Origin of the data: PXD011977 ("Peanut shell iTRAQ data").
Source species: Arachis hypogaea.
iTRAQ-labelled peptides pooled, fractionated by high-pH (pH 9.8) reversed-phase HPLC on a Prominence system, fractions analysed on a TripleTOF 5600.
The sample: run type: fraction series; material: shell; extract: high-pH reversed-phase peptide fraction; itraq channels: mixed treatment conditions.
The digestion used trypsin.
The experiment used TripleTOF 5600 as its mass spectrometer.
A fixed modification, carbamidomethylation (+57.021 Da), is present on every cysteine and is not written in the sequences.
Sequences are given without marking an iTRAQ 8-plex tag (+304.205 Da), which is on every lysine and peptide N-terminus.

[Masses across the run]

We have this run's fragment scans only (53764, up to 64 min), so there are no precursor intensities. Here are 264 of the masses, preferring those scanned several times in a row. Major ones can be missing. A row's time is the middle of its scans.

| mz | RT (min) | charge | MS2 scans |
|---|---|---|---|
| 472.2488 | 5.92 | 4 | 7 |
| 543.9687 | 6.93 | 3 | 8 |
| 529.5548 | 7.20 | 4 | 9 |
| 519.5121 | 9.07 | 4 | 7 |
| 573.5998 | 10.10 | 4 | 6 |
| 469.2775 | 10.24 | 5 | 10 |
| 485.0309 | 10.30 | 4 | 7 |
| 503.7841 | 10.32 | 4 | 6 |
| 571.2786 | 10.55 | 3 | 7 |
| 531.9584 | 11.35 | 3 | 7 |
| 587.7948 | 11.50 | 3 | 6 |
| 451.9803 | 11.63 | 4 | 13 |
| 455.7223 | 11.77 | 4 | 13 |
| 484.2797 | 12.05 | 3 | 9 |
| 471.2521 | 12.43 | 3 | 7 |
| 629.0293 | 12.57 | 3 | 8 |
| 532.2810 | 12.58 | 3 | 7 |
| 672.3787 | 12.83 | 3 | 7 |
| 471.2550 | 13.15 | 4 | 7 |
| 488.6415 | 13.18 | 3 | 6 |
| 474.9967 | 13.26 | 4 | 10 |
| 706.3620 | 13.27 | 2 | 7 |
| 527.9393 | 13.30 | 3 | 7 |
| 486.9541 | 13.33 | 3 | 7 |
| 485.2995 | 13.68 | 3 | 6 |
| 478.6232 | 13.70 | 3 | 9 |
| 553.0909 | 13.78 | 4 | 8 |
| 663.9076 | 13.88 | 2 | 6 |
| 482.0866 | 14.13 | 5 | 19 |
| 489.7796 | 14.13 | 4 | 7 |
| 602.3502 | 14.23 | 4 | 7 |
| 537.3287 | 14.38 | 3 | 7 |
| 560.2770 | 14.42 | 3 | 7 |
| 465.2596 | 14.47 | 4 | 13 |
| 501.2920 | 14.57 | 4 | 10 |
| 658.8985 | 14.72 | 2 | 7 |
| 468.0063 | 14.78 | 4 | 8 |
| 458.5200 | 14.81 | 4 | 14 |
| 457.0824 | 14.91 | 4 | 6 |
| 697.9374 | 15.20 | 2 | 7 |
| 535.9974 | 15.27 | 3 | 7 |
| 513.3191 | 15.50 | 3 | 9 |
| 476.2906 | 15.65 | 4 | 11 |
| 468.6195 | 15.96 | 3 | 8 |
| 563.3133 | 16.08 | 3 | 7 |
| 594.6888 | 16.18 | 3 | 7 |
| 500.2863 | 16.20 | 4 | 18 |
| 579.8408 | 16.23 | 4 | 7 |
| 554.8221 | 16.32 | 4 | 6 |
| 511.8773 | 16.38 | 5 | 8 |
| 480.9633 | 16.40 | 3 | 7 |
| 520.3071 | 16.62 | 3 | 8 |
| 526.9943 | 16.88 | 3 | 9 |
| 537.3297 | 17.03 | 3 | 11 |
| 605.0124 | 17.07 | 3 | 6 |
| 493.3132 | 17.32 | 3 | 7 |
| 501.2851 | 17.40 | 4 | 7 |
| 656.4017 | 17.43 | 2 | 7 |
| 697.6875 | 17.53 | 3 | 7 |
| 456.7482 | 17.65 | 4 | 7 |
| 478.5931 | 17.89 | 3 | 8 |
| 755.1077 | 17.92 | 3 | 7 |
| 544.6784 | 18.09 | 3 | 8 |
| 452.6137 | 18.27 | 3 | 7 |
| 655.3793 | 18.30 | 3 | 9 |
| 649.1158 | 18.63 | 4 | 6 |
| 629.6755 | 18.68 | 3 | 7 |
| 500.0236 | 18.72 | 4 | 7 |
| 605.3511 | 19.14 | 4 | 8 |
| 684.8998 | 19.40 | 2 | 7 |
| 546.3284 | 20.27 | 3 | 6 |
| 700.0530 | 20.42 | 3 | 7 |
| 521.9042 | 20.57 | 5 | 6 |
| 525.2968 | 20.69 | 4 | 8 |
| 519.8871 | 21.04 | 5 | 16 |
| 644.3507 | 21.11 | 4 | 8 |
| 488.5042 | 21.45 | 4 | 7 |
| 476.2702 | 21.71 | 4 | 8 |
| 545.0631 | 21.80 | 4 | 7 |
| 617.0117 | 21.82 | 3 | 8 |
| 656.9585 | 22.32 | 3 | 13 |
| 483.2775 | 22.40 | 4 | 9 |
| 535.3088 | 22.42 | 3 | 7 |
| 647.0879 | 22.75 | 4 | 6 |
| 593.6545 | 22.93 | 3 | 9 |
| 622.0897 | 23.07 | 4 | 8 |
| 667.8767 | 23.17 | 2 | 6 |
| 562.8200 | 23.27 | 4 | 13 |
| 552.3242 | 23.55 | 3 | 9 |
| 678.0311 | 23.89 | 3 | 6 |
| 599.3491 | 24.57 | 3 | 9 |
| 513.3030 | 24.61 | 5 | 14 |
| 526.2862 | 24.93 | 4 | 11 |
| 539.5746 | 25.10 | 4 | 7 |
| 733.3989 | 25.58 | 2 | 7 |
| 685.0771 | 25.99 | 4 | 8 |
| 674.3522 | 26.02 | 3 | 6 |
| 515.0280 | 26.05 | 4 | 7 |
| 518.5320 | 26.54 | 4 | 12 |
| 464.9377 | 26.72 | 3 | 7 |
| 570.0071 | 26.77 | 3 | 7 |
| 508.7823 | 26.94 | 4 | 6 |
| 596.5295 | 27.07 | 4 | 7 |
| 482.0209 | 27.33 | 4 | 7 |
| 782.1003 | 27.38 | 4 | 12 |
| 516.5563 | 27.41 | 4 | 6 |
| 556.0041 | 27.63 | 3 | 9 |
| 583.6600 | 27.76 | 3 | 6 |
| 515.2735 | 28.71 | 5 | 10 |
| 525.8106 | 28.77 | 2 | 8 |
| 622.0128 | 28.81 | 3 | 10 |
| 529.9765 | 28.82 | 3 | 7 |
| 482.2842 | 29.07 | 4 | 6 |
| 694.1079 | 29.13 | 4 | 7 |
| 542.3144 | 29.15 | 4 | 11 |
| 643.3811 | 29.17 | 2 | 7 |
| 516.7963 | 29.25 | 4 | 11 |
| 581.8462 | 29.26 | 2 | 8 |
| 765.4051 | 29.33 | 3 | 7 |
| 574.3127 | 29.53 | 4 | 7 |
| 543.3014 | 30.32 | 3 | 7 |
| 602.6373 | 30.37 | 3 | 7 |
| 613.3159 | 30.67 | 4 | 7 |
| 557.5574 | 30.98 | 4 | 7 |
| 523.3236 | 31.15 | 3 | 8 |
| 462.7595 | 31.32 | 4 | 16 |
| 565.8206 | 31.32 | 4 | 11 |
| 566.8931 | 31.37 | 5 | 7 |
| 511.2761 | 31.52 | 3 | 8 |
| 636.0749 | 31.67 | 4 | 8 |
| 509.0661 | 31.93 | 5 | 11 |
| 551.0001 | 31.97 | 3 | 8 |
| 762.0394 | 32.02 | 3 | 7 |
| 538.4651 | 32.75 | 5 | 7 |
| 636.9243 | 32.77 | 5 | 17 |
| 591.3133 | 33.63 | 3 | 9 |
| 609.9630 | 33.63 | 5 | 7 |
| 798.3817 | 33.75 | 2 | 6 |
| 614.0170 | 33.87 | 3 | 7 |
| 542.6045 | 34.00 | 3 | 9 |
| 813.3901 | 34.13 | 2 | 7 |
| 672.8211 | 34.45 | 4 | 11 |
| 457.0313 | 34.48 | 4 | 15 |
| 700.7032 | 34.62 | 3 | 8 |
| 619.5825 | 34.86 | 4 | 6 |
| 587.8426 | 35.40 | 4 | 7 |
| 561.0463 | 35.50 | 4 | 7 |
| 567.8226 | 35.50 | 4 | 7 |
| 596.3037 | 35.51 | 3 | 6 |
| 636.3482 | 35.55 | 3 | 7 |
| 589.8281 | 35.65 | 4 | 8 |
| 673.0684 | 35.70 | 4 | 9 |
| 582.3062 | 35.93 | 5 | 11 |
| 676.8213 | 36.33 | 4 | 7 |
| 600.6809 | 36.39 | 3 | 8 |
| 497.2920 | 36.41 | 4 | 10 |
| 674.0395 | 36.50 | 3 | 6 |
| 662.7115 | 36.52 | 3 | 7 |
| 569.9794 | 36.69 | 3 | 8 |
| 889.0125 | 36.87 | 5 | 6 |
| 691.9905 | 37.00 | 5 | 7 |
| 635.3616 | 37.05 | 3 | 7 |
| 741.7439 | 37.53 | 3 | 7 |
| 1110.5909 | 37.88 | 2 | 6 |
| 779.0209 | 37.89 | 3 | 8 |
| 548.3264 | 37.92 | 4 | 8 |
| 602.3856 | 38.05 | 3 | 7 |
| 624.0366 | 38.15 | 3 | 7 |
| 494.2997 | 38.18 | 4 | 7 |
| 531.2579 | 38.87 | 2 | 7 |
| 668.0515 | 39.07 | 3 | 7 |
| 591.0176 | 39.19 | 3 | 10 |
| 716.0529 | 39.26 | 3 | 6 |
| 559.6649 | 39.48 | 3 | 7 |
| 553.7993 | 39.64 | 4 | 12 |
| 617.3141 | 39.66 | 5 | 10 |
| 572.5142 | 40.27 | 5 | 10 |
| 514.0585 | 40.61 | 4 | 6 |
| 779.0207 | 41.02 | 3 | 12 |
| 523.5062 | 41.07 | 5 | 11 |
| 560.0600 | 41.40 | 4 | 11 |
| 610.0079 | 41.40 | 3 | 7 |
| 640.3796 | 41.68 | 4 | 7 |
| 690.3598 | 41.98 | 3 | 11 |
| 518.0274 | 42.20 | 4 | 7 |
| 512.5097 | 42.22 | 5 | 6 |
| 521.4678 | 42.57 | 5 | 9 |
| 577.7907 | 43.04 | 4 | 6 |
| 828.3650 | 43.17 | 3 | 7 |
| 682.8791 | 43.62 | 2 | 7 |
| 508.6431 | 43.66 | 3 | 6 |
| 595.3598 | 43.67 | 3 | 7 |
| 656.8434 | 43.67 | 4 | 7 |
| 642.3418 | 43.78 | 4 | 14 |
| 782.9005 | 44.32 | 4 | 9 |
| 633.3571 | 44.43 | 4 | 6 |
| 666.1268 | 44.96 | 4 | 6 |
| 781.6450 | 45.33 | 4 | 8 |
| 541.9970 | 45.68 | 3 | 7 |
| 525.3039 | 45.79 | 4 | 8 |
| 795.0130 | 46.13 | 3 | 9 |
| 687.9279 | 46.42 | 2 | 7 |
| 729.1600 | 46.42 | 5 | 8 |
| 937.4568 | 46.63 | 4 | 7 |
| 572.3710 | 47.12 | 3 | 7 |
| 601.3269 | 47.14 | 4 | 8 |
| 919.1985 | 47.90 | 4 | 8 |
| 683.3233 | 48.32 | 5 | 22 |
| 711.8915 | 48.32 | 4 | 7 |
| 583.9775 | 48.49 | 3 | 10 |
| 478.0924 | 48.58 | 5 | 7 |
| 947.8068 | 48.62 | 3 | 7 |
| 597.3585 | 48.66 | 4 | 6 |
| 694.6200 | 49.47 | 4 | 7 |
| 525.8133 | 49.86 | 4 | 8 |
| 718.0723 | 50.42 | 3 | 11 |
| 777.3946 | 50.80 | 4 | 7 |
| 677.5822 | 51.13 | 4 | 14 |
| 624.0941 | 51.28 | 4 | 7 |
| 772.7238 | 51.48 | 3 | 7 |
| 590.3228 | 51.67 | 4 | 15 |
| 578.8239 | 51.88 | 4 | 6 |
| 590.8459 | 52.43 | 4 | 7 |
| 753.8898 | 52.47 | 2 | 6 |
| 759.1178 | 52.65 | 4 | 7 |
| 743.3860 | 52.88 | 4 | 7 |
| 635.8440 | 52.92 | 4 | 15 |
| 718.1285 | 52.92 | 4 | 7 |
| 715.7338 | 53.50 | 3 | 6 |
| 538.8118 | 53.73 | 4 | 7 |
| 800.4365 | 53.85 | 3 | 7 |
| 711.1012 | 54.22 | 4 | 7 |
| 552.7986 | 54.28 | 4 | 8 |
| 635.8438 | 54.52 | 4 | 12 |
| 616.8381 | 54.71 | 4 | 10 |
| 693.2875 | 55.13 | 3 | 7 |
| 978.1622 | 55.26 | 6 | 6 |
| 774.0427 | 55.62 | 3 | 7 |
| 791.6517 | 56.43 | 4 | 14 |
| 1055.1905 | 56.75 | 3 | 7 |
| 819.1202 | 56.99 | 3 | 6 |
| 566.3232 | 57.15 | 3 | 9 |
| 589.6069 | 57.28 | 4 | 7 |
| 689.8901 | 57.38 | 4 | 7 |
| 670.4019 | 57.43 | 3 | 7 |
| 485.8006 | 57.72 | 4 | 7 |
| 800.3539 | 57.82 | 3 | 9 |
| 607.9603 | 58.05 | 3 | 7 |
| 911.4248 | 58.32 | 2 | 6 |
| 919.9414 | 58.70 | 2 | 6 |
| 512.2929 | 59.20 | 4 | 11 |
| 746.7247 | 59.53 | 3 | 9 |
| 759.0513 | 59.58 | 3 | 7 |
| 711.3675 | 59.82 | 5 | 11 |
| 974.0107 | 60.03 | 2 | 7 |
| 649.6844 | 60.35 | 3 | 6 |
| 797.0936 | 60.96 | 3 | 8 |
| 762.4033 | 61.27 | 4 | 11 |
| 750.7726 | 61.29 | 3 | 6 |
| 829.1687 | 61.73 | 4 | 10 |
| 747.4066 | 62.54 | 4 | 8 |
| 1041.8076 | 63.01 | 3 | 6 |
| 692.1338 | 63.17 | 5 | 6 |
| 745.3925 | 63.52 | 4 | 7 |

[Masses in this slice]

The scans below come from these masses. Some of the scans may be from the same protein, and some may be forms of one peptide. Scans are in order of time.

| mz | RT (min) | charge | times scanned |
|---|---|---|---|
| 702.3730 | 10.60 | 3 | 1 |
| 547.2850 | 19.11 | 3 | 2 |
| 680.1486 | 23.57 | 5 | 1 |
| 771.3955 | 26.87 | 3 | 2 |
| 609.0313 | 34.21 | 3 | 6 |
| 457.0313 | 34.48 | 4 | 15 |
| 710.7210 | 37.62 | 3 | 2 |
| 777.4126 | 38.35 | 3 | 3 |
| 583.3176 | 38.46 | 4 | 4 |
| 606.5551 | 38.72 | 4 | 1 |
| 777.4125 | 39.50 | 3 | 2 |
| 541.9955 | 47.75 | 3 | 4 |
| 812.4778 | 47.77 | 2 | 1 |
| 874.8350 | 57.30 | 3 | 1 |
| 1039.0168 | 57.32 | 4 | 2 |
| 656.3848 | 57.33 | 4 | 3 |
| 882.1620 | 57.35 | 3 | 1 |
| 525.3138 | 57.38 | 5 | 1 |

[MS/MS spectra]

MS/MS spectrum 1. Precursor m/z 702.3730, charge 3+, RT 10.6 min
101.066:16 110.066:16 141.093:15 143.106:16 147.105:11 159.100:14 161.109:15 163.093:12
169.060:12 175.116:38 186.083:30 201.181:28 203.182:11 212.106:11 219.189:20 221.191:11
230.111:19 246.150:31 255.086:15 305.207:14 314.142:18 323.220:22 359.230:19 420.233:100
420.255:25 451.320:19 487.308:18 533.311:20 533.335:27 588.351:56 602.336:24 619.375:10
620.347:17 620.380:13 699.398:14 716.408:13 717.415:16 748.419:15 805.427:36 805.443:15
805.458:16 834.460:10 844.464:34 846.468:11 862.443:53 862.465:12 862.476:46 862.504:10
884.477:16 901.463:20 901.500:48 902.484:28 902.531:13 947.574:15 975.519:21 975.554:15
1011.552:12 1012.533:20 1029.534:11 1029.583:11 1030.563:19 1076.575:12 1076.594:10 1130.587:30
Matched peaks:
* 420.233 = b1+
* 588.351 = y5+
* 901.500 = y8+
* 175.116 = y1+
* 844.464 = y7+
* 1130.587 = y10+
* 602.336 = b3-H2O+
* 1012.533 = y9-NH3+
* 487.308 = y4+
* 620.347 = b3+
* 748.419 = b4+
* 805.443 = b5+
* 975.554 = b7+
* 716.408 = y6+
* 862.465 = b6+
* 1011.552 = y9-H2O+
* 1029.534 = y9+
* 834.460 = y16-H2O++
* 1076.594 = b8+
Rank 1: DISQGGLTQGQQTQIAR
Certainty: 99%
Could also be: none found
Protein: FHA domain-containing protein (Ahy_A04g017432, A0A445DB03)

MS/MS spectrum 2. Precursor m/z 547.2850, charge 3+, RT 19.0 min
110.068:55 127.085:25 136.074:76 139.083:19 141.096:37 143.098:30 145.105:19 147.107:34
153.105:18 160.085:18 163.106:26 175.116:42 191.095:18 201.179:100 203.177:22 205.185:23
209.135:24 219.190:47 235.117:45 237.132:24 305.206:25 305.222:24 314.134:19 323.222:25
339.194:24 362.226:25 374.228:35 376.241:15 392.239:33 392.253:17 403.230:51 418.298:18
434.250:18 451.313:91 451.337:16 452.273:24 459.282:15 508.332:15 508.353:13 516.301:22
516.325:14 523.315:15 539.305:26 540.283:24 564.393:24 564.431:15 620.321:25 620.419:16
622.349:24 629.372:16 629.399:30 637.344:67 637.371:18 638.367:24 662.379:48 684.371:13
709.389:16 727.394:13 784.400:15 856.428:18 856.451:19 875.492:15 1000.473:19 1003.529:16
Matched peaks:
* 637.344 = y5+
* 110.068 = Imm-H
* 403.230 = y3+
* 175.116 = y1+
* 392.239 = b1+
* 539.305 = b2+
* 620.321 = y5-NH3+
* 540.283 = y4+
* 622.349 = b3-H2O+
* 1000.473 = y8+
* 856.428 = b5+
* 709.389 = b4-H2O+
* 784.400 = y6+
* 727.394 = b4+
Rank 1: SFTSEFPHVER
Certainty: 99%
Could also be: none found
Protein: Elongation factor 1-gamma (Ahy_B08g089274, A0A444XX41)

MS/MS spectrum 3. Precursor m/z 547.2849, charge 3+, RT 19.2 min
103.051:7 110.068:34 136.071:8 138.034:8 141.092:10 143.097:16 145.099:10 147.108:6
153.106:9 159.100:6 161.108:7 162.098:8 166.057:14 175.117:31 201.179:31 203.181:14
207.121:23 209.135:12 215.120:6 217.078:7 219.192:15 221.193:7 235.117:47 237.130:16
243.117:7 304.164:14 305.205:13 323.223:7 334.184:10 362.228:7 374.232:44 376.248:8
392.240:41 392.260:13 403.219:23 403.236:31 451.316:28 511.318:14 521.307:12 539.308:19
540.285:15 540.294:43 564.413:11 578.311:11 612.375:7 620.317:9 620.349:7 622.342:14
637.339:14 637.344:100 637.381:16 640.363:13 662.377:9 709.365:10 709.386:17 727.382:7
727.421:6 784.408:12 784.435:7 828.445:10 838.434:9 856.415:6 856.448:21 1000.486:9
Same precursor as scan 2 and at about the same time. Recurring here: scan 2's b4+, b5+, y1+, y3+, y4+, y5+, y6+ and y8+.
Matched peaks:
* 637.344 = y5+
* 392.240 = b1+
* 175.117 = y1+
* 403.236 = y3+
* 856.448 = b5+
* 539.308 = b2+
* 709.386 = b4-H2O+
* 540.285 = y4+
* 304.164 = y2+
* 511.318 = a2+
* 622.342 = b3-H2O+
* 640.363 = b3+
* 521.307 = b2-H2O+
* 784.408 = y6+
* 828.445 = a5+
* 1000.486 = y8+
* 620.317 = y5-NH3+
* 838.434 = b5-H2O+
* 727.382 = b4+
* 612.375 = a3+
Rank 1: SFTSEFPHVER
Certainty: 99%
Could also be: none found
Protein: Elongation factor 1-gamma (Ahy_B08g089274, A0A444XX41)

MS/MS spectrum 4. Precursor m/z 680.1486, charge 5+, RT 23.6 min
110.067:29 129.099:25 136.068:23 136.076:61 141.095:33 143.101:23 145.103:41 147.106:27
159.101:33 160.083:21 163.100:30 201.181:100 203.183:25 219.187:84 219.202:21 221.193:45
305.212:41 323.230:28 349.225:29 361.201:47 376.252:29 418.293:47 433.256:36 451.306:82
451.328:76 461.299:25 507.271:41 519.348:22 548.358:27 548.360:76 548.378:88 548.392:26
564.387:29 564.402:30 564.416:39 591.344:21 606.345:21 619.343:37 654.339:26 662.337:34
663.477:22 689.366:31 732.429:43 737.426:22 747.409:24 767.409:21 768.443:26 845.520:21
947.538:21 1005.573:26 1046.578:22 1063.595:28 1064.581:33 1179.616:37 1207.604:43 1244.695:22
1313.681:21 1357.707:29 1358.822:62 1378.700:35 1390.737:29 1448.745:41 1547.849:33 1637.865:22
Matched peaks:
* 548.378 = y2+
* 451.328 = y1+
* 1207.604 = b8+
* 1448.745 = b11+
* 1179.616 = a8+
* 1547.849 = b12+
* 689.366 = b10++
* 1005.573 = y8+
Rank 1: DIVHEGDHVAAVSEGVGGMGVAAAGSGNPK
Certainty: 60%
Could also be: something else (confidence 40%)
Protein: Glutamine-dependent NAD(+) synthetase (Ahy_A04g019399, A0A445DG18), if the peptide is right

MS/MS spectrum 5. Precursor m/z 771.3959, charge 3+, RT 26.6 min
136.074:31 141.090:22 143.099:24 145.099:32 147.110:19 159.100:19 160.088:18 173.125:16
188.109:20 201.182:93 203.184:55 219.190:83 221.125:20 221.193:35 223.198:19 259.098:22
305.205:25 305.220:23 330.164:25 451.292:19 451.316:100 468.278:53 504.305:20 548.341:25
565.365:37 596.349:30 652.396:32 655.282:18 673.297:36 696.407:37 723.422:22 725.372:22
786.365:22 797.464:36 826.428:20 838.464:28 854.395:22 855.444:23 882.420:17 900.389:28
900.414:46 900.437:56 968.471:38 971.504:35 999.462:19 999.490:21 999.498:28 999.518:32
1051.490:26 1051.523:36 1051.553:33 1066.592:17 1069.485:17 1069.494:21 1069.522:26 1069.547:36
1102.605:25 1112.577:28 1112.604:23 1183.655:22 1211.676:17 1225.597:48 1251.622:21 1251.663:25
Matched peaks:
* 451.316 = y1+
* 468.278 = b1+
* 968.471 = b5+
* 565.365 = y2+
* 696.407 = y3+
* 797.464 = y4+
* 136.074 = Imm-Y
* 596.349 = b2+
* 1051.490 = b6-H2O+
* 1069.522 = b6+
* 548.341 = y2-NH3+
* 725.372 = b3+
* 1251.622 = b8-H2O+
Rank 1: YQEENTVTFVTMNK
Certainty: 99%
Could also be: none found
Protein: a variant or close relative of Elongation factor 1-gamma (Ahy_B08g089274, A0A444XX41)

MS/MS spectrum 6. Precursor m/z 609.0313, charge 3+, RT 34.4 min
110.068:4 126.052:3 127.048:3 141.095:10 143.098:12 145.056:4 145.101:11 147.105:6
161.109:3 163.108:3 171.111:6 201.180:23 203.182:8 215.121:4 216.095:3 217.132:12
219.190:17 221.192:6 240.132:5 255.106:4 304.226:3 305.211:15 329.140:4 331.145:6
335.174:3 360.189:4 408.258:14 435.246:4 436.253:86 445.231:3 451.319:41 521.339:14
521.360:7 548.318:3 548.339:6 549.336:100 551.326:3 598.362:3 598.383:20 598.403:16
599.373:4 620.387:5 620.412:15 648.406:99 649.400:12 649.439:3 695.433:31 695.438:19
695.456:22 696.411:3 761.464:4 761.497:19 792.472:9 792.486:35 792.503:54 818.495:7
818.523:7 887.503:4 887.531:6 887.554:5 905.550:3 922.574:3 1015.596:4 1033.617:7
Matched peaks:
* 549.336 = b2+
* 648.406 = b3+
* 436.253 = b1+
* 451.319 = y1+
* 792.486 = y4+
* 695.433 = y10++
* 598.383 = y2+
* 695.438 = y3+
* 761.497 = b4+
* 620.412 = a3+
* 305.211 = cleaved tag
* 521.339 = a2+
* 408.258 = a1+
* 1033.617 = b7+
* 818.523 = b5+
* 887.531 = b6-H2O+
* 1015.596 = b7-H2O+
* 905.550 = b6+
Rank 1: MLVIGSQPPFK
Certainty: 99%
Could also be: none found
Protein: Elongation factor 1-gamma (Ahy_B08g089274, A0A444XX41)

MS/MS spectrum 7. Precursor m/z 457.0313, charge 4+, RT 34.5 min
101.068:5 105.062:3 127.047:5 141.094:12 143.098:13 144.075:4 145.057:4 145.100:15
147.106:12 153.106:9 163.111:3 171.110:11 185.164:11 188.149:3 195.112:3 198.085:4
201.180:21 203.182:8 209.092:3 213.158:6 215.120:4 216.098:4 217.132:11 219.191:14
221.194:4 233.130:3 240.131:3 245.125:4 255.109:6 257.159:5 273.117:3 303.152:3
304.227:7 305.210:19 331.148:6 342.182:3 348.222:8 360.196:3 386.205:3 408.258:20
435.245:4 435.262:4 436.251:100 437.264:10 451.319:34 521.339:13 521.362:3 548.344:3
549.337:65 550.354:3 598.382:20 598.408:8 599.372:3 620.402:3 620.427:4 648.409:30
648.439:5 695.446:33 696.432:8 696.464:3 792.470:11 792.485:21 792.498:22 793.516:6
The same neutral mass as scan 6, in a different charge state and at about the same time. Shared peaks include that scan's b1+, b2+, b3+, y1+, y2+, y3+ and y4+.
Matched peaks:
* 436.251 = b1+
* 549.337 = b2+
* 451.319 = y1+
* 695.446 = y3+
* 648.409 = b3+
* 792.498 = y4+
* 598.382 = y2+
* 408.258 = a1+
* 305.210 = cleaved tag
* 521.339 = a2+
* 185.164 = int LV-CO
* 348.222 = y3++
* 255.109 = int GSQ-H2O
* 213.158 = int LV
* 216.098 = int SQ
* 620.402 = a3+
* 273.117 = int GSQ
* 342.182 = int PPF
* 195.112 = int PP
* 386.205 = int IGSQ
Rank 1: MLVIGSQPPFK
Certainty: 99%
Could also be: none found
Protein: Elongation factor 1-gamma (Ahy_B08g089274, A0A444XX41)

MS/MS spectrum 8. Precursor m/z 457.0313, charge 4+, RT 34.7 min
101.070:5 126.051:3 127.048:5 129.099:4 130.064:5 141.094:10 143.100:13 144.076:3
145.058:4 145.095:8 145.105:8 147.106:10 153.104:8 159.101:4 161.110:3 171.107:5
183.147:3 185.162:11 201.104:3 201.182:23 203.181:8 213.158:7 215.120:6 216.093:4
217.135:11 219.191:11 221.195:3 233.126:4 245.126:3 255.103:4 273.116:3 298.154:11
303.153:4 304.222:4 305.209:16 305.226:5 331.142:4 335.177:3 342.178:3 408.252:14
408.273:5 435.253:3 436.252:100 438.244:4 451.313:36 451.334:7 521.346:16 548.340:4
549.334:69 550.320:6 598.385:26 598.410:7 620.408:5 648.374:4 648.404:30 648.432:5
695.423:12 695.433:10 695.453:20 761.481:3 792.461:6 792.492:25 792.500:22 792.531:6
Same precursor as scan 7 and at about the same time. Recurring here: that scan's b1+, b2+, b3+, y1+, y2+, y3+ and y4+.
Matched peaks:
* 436.252 = b1+
* 549.334 = b2+
* 451.313 = y1+
* 648.404 = b3+
* 598.385 = y2+
* 792.492 = y4+
* 521.346 = a2+
* 408.252 = a1+
* 695.423 = y10++
* 217.135 = int PF-CO
* 695.433 = y3+
* 213.158 = int LV
* 101.070 = Imm-Q
* 620.408 = a3+
* 342.178 = int PPF
* 245.126 = int PF
* 273.116 = int GSQ
* 761.481 = b4+
Rank 1: MLVIGSQPPFK
Certainty: 99%
Could also be: none found
Protein: Elongation factor 1-gamma (Ahy_B08g089274, A0A444XX41)

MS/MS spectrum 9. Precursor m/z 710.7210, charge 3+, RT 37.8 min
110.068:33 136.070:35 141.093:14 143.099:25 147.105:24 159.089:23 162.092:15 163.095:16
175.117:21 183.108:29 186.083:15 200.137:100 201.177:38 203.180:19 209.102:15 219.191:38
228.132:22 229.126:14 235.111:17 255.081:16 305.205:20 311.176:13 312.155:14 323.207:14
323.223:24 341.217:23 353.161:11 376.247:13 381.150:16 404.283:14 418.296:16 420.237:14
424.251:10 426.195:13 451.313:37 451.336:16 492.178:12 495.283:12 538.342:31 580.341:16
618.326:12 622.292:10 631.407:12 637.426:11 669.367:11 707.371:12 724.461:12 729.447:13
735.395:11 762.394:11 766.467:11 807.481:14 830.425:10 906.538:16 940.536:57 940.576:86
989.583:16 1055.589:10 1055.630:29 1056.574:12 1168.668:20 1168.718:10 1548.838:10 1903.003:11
Matched peaks: no ion series assigned
Rank 1: no peptide assigned

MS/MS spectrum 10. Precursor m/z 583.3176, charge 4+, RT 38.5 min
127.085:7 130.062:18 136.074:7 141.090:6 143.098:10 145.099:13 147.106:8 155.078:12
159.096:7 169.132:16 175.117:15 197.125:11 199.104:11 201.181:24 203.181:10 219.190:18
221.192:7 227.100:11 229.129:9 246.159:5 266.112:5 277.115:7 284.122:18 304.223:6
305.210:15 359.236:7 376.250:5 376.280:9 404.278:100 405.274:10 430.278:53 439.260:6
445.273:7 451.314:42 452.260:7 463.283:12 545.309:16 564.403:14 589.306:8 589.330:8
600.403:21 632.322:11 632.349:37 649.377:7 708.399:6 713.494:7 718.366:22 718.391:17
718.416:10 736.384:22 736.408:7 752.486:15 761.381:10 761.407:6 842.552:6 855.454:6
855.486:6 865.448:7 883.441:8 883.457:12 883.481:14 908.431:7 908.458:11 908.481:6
Matched peaks:
* 404.278 = b1+
* 430.278 = y4+
* 632.349 = y6+
* 600.403 = b3+
* 284.122 = int PEG
* 545.309 = y5+
* 175.117 = y1+
* 908.458 = y8+
* 761.381 = y7+
* 229.129 = y2-NH3+
* 376.280 = a1+
* 713.494 = b4+
* 359.236 = y3+
* 439.260 = int PVLE
* 266.112 = int PEG-H2O
* 246.159 = y2+
Rank 1: VPVLETPEGPVFESN(+0.98)AIAR
Certainty: 99%
Could also be: none found
Protein: Elongation factor 1-gamma (Ahy_B08g089274, A0A444XX41)

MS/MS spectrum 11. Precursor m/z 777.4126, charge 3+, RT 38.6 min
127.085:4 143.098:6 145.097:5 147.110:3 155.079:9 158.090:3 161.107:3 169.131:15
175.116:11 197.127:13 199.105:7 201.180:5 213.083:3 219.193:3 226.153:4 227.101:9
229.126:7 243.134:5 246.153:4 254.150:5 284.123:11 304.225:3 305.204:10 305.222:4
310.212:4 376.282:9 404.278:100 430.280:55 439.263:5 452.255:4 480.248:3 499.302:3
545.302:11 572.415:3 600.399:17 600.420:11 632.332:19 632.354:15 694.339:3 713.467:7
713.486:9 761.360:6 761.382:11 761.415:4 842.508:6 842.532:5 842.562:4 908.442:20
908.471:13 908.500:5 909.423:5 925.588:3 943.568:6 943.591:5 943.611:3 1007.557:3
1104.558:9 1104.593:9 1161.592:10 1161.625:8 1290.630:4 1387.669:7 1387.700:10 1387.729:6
Same neutral mass as scan 10, in a different charge state and at about the same time. Shared peaks include that scan's b3+, b4+, y1+, y2+, y4+, y5+, y7+ and y8+.
Matched peaks:
* 404.278 = b1+
* 430.280 = y4+
* 908.442 = y8+
* 632.332 = y6+
* 600.399 = b3+
* 169.131 = int PV-CO
* 197.127 = int PV
* 175.116 = y1+
* 545.302 = y5+
* 761.382 = y7+
* 284.123 = int PEG
* 1161.592 = y11+
* 1387.700 = y13+
* 713.486 = b4+
* 227.101 = int PE
* 1104.558 = y10+
* 376.282 = a1+
* 229.126 = y2-NH3+
* 199.105 = int TP
* 943.568 = b6+
* 842.532 = b5+
* 243.134 = int LE
* 254.150 = int GPV
* 1290.630 = y12+
* 310.212 = int PVL
* 246.153 = y2+
* 694.339 = y13++
* 158.090 = y1-NH3+
* 572.415 = a3+
Rank 1: VPVLETPEGPVFESN(+0.98)AIAR
Certainty: 98%
Could also be: none found
Protein: Elongation factor 1-gamma (Ahy_B08g089274, A0A444XX41)

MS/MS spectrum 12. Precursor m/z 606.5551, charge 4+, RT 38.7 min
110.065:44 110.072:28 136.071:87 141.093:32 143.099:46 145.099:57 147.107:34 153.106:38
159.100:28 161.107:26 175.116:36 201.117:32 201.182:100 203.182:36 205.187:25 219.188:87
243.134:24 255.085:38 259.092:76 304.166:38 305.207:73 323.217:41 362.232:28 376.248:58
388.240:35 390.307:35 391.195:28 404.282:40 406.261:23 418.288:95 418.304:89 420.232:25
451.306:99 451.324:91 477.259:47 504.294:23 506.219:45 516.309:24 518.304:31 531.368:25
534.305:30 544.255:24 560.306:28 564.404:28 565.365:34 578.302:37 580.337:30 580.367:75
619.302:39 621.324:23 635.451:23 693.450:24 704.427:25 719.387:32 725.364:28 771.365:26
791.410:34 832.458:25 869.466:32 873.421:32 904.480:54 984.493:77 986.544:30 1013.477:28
Matched peaks:
* 477.259 = b2+
* 506.219 = y4+
* 619.302 = y5+
* 578.302 = b3+
* 175.116 = y1+
* 110.072 = Imm-H
* 362.232 = b1+
* 391.195 = y3+
* 560.306 = b3-H2O+
* 725.364 = b4+
Rank 1: GDTFYIIHINPNDLDESR
Certainty: 90%
Could also be: none found
Protein: UspA domain-containing protein (Ahy_A02g006994, A0A445AJS0)

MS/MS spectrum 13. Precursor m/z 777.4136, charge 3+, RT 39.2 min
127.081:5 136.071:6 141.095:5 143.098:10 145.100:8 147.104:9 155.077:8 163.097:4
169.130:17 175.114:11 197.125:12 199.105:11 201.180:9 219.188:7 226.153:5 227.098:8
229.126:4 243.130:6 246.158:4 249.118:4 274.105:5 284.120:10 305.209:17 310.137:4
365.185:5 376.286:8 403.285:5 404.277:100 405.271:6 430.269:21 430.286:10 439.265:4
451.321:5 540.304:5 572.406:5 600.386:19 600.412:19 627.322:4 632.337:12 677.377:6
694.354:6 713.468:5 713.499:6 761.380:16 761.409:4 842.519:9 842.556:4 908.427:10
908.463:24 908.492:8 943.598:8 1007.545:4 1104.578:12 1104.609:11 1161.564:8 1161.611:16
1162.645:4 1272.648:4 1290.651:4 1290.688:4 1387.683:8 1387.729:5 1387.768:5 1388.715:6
Same precursor as scan 11. Shared peaks include scan 11's y6+, y7+, y8+, y10+, y11+, y12+, y13+ and y13++.
Matched peaks:
* 404.277 = b1+
* 908.463 = y8+
* 430.269 = y4+
* 600.412 = b3+
* 1161.611 = y11+
* 761.380 = y7+
* 632.337 = y6+
* 1104.578 = y10+
* 842.519 = b5+
* 376.286 = a1+
* 1387.683 = y13+
* 943.598 = b6+
* 713.499 = b4+
* 694.354 = y13++
* 274.105 = int SN(+0.98)A
* 572.406 = a3+
* 540.304 = int PVLET
* 1290.651 = y12+
* 627.322 = int PEGPVF
* 229.126 = y2-NH3+
* 1272.648 = y12-H2O+
* 246.158 = y2+
Rank 1: VPVLETPEGPVFESN(+0.98)AIAR
Certainty: 95%
Could also be: none found
Protein: Elongation factor 1-gamma (Ahy_B08g089274, A0A444XX41)

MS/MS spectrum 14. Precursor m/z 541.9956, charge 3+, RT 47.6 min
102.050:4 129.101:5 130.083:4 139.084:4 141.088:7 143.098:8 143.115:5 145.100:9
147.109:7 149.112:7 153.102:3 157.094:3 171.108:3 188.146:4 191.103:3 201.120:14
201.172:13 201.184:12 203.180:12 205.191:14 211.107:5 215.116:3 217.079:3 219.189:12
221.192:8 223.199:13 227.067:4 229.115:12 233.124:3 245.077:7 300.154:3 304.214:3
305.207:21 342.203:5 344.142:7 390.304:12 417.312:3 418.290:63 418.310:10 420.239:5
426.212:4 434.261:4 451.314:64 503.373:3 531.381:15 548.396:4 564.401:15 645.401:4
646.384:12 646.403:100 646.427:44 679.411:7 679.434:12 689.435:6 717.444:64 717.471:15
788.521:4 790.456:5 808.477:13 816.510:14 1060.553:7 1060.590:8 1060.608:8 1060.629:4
Matched peaks:
* 646.403 = b3+
* 451.314 = y1+
* 717.444 = b4+
* 418.290 = b1+
* 564.401 = y2+
* 531.381 = b2+
* 816.510 = b5+
* 808.477 = y4+
* 679.434 = y3+
* 390.304 = a1+
* 1060.590 = b7+
* 245.077 = int ED
* 344.142 = int VED
* 790.456 = y4-H2O+
* 788.521 = a5+
* 227.067 = int ED-H2O
* 300.154 = int LDA
Rank 1: LLDAVEDLK
Certainty: 99%
Could also be: none found
Protein: UspA domain-containing protein (Ahy_A02g006994, A0A445AJS0)

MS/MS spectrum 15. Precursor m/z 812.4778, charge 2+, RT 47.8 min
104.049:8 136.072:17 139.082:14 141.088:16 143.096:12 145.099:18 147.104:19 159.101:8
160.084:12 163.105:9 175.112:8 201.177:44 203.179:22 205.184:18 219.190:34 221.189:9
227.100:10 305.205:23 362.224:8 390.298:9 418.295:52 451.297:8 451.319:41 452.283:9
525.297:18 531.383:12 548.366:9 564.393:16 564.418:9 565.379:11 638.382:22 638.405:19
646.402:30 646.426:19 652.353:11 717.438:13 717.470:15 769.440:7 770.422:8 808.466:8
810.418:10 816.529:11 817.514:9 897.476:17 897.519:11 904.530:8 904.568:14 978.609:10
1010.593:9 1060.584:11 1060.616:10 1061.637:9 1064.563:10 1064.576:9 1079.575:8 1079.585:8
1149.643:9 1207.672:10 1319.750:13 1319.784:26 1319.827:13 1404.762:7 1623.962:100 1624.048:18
Same neutral mass as scan 14, at another charge and at about the same time. The peaks in common include that scan's b2+, b3+, b4+, b5+, b7+, y1+, y2+ and y4+.
Matched peaks:
* 1623.962 = parent+
* 418.295 = b1+
* 451.319 = y1+
* 646.402 = b3+
* 564.393 = y2+
* 717.438 = b4+
* 531.383 = b2+
* 816.529 = b5+
* 1060.584 = b7+
* 390.298 = a1+
* 808.466 = y4+
Rank 1: LLDAVEDLK
Certainty: 99%
Could also be: none found
Protein: UspA domain-containing protein (Ahy_A02g006994, A0A445AJS0)

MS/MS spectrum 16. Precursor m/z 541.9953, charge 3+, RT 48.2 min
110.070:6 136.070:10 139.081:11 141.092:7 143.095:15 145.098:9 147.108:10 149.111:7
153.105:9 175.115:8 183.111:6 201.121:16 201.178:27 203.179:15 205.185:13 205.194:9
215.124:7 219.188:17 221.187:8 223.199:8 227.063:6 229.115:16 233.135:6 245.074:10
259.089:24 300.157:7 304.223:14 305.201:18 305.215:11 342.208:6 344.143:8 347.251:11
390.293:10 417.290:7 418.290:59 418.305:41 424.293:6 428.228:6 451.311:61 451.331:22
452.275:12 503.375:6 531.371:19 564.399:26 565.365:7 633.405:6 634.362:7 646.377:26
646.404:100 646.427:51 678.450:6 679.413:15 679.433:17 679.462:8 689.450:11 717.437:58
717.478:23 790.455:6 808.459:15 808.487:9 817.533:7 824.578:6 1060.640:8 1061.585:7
The same precursor as scan 14. Recurring here: scan 14's b1+, b2+, b3+, b4+, y1+, y2+, y3+ and y4+.
Matched peaks:
* 646.404 = b3+
* 451.311 = y1+
* 418.290 = b1+
* 717.437 = b4+
* 564.399 = y2+
* 531.371 = b2+
* 679.433 = y3+
* 808.459 = y4+
* 390.293 = a1+
* 344.143 = int VED
* 790.455 = y4-H2O+
* 503.375 = a2+
Rank 1: LLDAVEDLK
Certainty: 99%
Could also be: none found
Protein: UspA domain-containing protein (Ahy_A02g006994, A0A445AJS0)

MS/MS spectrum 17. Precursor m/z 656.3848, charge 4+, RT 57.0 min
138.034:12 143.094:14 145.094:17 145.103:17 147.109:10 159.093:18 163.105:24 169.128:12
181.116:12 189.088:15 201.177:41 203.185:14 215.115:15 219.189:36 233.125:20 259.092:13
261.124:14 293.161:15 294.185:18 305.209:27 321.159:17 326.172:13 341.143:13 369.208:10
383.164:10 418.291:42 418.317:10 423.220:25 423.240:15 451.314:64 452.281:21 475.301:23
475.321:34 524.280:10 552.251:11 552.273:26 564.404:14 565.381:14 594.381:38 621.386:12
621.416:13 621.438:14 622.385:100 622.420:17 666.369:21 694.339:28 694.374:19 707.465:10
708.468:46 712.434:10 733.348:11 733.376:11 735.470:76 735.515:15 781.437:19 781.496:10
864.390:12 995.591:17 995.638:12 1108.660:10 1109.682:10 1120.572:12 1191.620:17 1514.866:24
Matched peaks:
* 622.385 = b3+
* 735.470 = b4+
* 451.314 = y1+
* 708.468 = y4+
* 418.291 = b1+
* 594.381 = a3+
* 475.321 = b2+
* 423.220 = int PPVE
* 1514.866 = y12+
* 995.591 = b6+
* 564.404 = y2+
* 326.172 = int PVE
* 621.416 = y3+
* 1108.660 = b7+
Rank 1: LGFLPYLPPVEEAAISGLK
Certainty: 99%
Could also be: none found
Protein: Elongation factor 1-gamma (Ahy_B08g089274, A0A444XX41)

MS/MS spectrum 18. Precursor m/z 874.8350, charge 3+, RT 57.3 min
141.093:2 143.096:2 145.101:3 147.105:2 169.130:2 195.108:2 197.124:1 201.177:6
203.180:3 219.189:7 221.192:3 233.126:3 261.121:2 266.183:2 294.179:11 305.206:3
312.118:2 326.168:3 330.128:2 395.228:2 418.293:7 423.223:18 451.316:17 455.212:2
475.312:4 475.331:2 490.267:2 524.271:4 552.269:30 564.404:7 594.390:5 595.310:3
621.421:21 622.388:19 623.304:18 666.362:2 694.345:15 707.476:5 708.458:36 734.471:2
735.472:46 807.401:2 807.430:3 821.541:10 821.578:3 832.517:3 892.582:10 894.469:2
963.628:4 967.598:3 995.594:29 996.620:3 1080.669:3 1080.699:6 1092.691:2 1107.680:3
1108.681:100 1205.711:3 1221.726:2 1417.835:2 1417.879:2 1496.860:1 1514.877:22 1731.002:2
The same neutral mass as scan 17, at another charge and at about the same time. Shared peaks include that scan's b4+, b6+, b7+, y1+, y2+, y3+, y4+ and y12+.
Matched peaks:
* 1108.681 = b7+
* 735.472 = b4+
* 708.458 = y4+
* 552.269 = int PPVEE
* 995.594 = b6+
* 1514.877 = y12+
* 621.421 = y3+
* 622.388 = b3+
* 423.223 = int PPVE
* 623.304 = int PPVEEA
* 451.316 = y1+
* 294.179 = int PPV
* 821.541 = y5+
* 892.582 = y6+
* 564.404 = y2+
* 418.293 = b1+
* 594.390 = a3+
* 707.476 = a4+
* 475.312 = b2+
* 963.628 = y7+
* 967.598 = a6+
* 1205.711 = b8+
* 832.517 = b5+
* 455.212 = int PVEE
* 1417.835 = y11+
* 1731.002 = b13+
* 330.128 = int EEA
* 312.118 = int EEA-H2O
* 1496.860 = y12-H2O+
Rank 1: LGFLPYLPPVEEAAISGLK
Certainty: 99%
Could also be: none found
Protein: Elongation factor 1-gamma (Ahy_B08g089274, A0A444XX41)

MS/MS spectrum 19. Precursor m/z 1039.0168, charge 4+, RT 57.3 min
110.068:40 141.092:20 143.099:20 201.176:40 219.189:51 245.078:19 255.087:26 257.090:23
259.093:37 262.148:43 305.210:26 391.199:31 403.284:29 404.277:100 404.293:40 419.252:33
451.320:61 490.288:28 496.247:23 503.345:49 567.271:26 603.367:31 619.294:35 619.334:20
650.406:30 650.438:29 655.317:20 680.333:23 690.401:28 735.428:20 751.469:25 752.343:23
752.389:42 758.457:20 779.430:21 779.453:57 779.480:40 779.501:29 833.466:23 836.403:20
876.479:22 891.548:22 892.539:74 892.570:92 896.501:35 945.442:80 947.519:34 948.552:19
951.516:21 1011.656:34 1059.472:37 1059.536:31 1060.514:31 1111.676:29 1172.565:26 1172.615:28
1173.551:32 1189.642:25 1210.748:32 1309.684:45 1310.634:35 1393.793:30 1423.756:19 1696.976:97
Matched peaks:
* 945.442 = y8+
* 1309.684 = b18++
* 262.148 = y2+
* 110.068 = Imm-H
* 1059.472 = y9+
* 619.294 = y5+
* 947.519 = b6+
* 419.252 = b1+
* 391.199 = y3+
* 603.367 = b3+
* 1172.615 = b8-NH3+
* 690.401 = b4+
* 490.288 = b2+
* 305.210 = cleaved tag
* 1172.565 = y10+
* 1189.642 = b8+
* 876.479 = b5+
* 655.317 = y11++
Rank 1: NALSWALENLADKGDTFYIIHINPNDLDESR
Certainty: 99%
Could also be: none found
Protein: UspA domain-containing protein (Ahy_A02g006994, A0A445AJS0)

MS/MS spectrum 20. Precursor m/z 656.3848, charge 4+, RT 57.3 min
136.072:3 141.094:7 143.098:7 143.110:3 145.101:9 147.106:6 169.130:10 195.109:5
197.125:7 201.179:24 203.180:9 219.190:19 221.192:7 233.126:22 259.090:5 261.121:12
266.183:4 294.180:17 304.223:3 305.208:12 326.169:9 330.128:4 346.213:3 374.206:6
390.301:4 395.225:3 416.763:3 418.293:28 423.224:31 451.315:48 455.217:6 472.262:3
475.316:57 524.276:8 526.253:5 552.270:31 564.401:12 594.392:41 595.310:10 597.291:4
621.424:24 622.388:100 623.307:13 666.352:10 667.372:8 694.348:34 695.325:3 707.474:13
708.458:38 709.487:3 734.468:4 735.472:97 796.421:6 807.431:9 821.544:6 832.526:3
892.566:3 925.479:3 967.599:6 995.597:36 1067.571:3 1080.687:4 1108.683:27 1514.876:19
The same precursor as scan 17 and at about the same time. Shared peaks include scan 17's b4+, b6+, b7+, y1+, y2+, y3+, y4+ and y12+.
Matched peaks:
* 622.388 = b3+
* 735.472 = b4+
* 475.316 = b2+
* 451.315 = y1+
* 594.392 = a3+
* 708.458 = y4+
* 995.597 = b6+
* 423.224 = int PPVE
* 552.270 = int PPVEE
* 418.293 = b1+
* 1108.683 = b7+
* 621.424 = y3+
* 1514.876 = y12+
* 294.180 = int PPV
* 707.474 = a4+
* 623.307 = int PPVEEA
* 564.401 = y2+
* 326.169 = int PVE
* 455.217 = int PVEE
* 967.599 = a6+
* 821.544 = y5+
* 374.206 = int LPY
* 259.090 = int EE
* 526.253 = int PVEEA
* 390.301 = a1+
* 597.291 = int PVEEAA
* 330.128 = int EEA
* 892.566 = y6+
* 832.526 = b5+
* 346.213 = y4-NH3++
Rank 1: LGFLPYLPPVEEAAISGLK
Certainty: 99%
Could also be: none found
Protein: Elongation factor 1-gamma (Ahy_B08g089274, A0A444XX41)

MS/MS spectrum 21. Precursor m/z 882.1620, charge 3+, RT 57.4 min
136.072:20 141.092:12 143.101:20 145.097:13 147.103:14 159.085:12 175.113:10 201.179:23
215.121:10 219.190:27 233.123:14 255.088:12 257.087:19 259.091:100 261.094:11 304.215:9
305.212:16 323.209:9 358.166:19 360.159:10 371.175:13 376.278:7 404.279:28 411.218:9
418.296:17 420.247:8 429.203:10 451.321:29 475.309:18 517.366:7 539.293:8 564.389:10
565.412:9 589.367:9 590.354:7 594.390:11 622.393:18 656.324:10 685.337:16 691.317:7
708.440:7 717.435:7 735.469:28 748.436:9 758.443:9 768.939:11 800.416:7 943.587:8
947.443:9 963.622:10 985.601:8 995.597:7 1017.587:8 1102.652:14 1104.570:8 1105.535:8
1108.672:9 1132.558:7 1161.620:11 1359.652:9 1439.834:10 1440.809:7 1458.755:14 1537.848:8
Matched peaks:
* 451.321 = y1+
* 735.469 = b4+
* 622.393 = b3+
* 475.309 = b2+
* 418.296 = b1+
* 305.212 = cleaved tag
* 594.390 = a3+
* 768.939 = y12++
* 1439.834 = y11+
* 963.622 = y7+
* 1108.672 = b7+
* 995.597 = b6+
Rank 1: LGFLPYLPPVEEAAISGLK and a sodium ion in place of a proton (+21.982 Da), position not fixed by the fragments
Certainty: 40%
Could also be: something else (confidence 60%)
Protein: Elongation factor 1-gamma (Ahy_B08g089274, A0A444XX41), if the peptide is right

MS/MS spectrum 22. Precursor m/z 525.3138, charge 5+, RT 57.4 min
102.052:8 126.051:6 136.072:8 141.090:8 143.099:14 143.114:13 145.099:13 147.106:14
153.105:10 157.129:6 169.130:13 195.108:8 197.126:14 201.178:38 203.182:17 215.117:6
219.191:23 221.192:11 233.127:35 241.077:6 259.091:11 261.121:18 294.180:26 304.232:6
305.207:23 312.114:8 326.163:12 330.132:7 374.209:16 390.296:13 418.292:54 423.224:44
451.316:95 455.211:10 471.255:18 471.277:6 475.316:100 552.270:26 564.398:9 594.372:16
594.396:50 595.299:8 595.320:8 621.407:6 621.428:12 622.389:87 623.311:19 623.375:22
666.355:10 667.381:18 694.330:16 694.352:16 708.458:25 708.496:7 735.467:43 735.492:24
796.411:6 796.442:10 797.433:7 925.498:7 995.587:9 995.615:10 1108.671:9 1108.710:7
Same neutral mass as scan 17, in a different charge state and at about the same time. The peaks in common include that scan's b3+, b4+, b6+, b7+, y1+, y2+, y3+ and y4+.
Matched peaks:
* 475.316 = b2+
* 451.316 = y1+
* 622.389 = b3+
* 418.292 = b1+
* 594.396 = a3+
* 423.224 = int PPVE
* 735.467 = b4+
* 233.127 = int PY-CO
* 294.180 = int PPV
* 708.458 = y4+
* 261.121 = int PY
* 667.381 = int PYLPPV
* 374.209 = int LPY
* 197.126 = int PV
* 390.296 = a1+
* 621.428 = y3+
* 259.091 = int EE
* 455.211 = int PVEE
* 564.398 = y2+
* 995.587 = b6+
* 1108.671 = b7+
Rank 1: LGFLPYLPPVEEAAISGLK
Certainty: 99%
Could also be: none found
Protein: Elongation factor 1-gamma (Ahy_B08g089274, A0A444XX41)

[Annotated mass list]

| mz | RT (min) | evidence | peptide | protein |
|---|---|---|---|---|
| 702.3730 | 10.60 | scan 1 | DISQGGLTQGQQTQIAR | FHA domain-containing protein (A0A445DB03) |
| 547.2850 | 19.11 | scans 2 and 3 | SFTSEFPHVER | Elongation factor 1-gamma (A0A444XX41) |
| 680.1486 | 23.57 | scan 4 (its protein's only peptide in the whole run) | DIVHEGDHVAAVSEGVGGMGVAAAGSGNPK (uncertain) | Glutamine-dependent NAD(+) synthetase (A0A445DG18), if the peptide is right (rests on one peptide) |
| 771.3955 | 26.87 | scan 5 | YQEENTVTFVTMNK | a variant or close relative of Elongation factor 1-gamma (A0A444XX41) |
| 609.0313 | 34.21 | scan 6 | MLVIGSQPPFK | Elongation factor 1-gamma (A0A444XX41) |
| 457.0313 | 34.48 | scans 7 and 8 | MLVIGSQPPFK | Elongation factor 1-gamma (A0A444XX41) |
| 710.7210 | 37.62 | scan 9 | no label | - |
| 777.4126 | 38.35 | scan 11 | VPVLETPEGPVFESN(+0.98)AIAR | Elongation factor 1-gamma (A0A444XX41) |
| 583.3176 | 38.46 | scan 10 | VPVLETPEGPVFESN(+0.98)AIAR | Elongation factor 1-gamma (A0A444XX41) |
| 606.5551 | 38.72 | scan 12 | GDTFYIIHINPNDLDESR | UspA domain-containing protein (A0A445AJS0) |
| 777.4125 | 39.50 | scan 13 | VPVLETPEGPVFESN(+0.98)AIAR | Elongation factor 1-gamma (A0A444XX41) |
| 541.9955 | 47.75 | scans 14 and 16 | LLDAVEDLK | UspA domain-containing protein (A0A445AJS0) |
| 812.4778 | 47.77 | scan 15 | LLDAVEDLK | UspA domain-containing protein (A0A445AJS0) |
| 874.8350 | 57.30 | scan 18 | LGFLPYLPPVEEAAISGLK | Elongation factor 1-gamma (A0A444XX41) |
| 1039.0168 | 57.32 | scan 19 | NALSWALENLADKGDTFYIIHINPNDLDESR | UspA domain-containing protein (A0A445AJS0) |
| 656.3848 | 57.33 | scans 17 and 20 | LGFLPYLPPVEEAAISGLK | Elongation factor 1-gamma (A0A444XX41) |
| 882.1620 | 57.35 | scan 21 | LGFLPYLPPVEEAAISGLK and a sodium ion in place of a proton (+21.982 Da), position not fixed by the fragments (only a guess) | Elongation factor 1-gamma (A0A444XX41), if the peptide is right |
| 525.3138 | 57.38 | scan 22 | LGFLPYLPPVEEAAISGLK | Elongation factor 1-gamma (A0A444XX41) |

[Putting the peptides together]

- Scans 2, 3, 5, 6, 7, 8, 10, 11, 13, 17, 18, 20 and 22: 5 peptides of Elongation factor 1-gamma (Ahy_B08g089274, A0A444XX41) or of its close relatives. Scan 21 may belong here too.
- Scans 12, 14, 15, 16 and 19: 3 peptides of UspA domain-containing protein (Ahy_A02g006994, A0A445AJS0). These scans cover residues 19-49 and 111-119 of its 164 residues.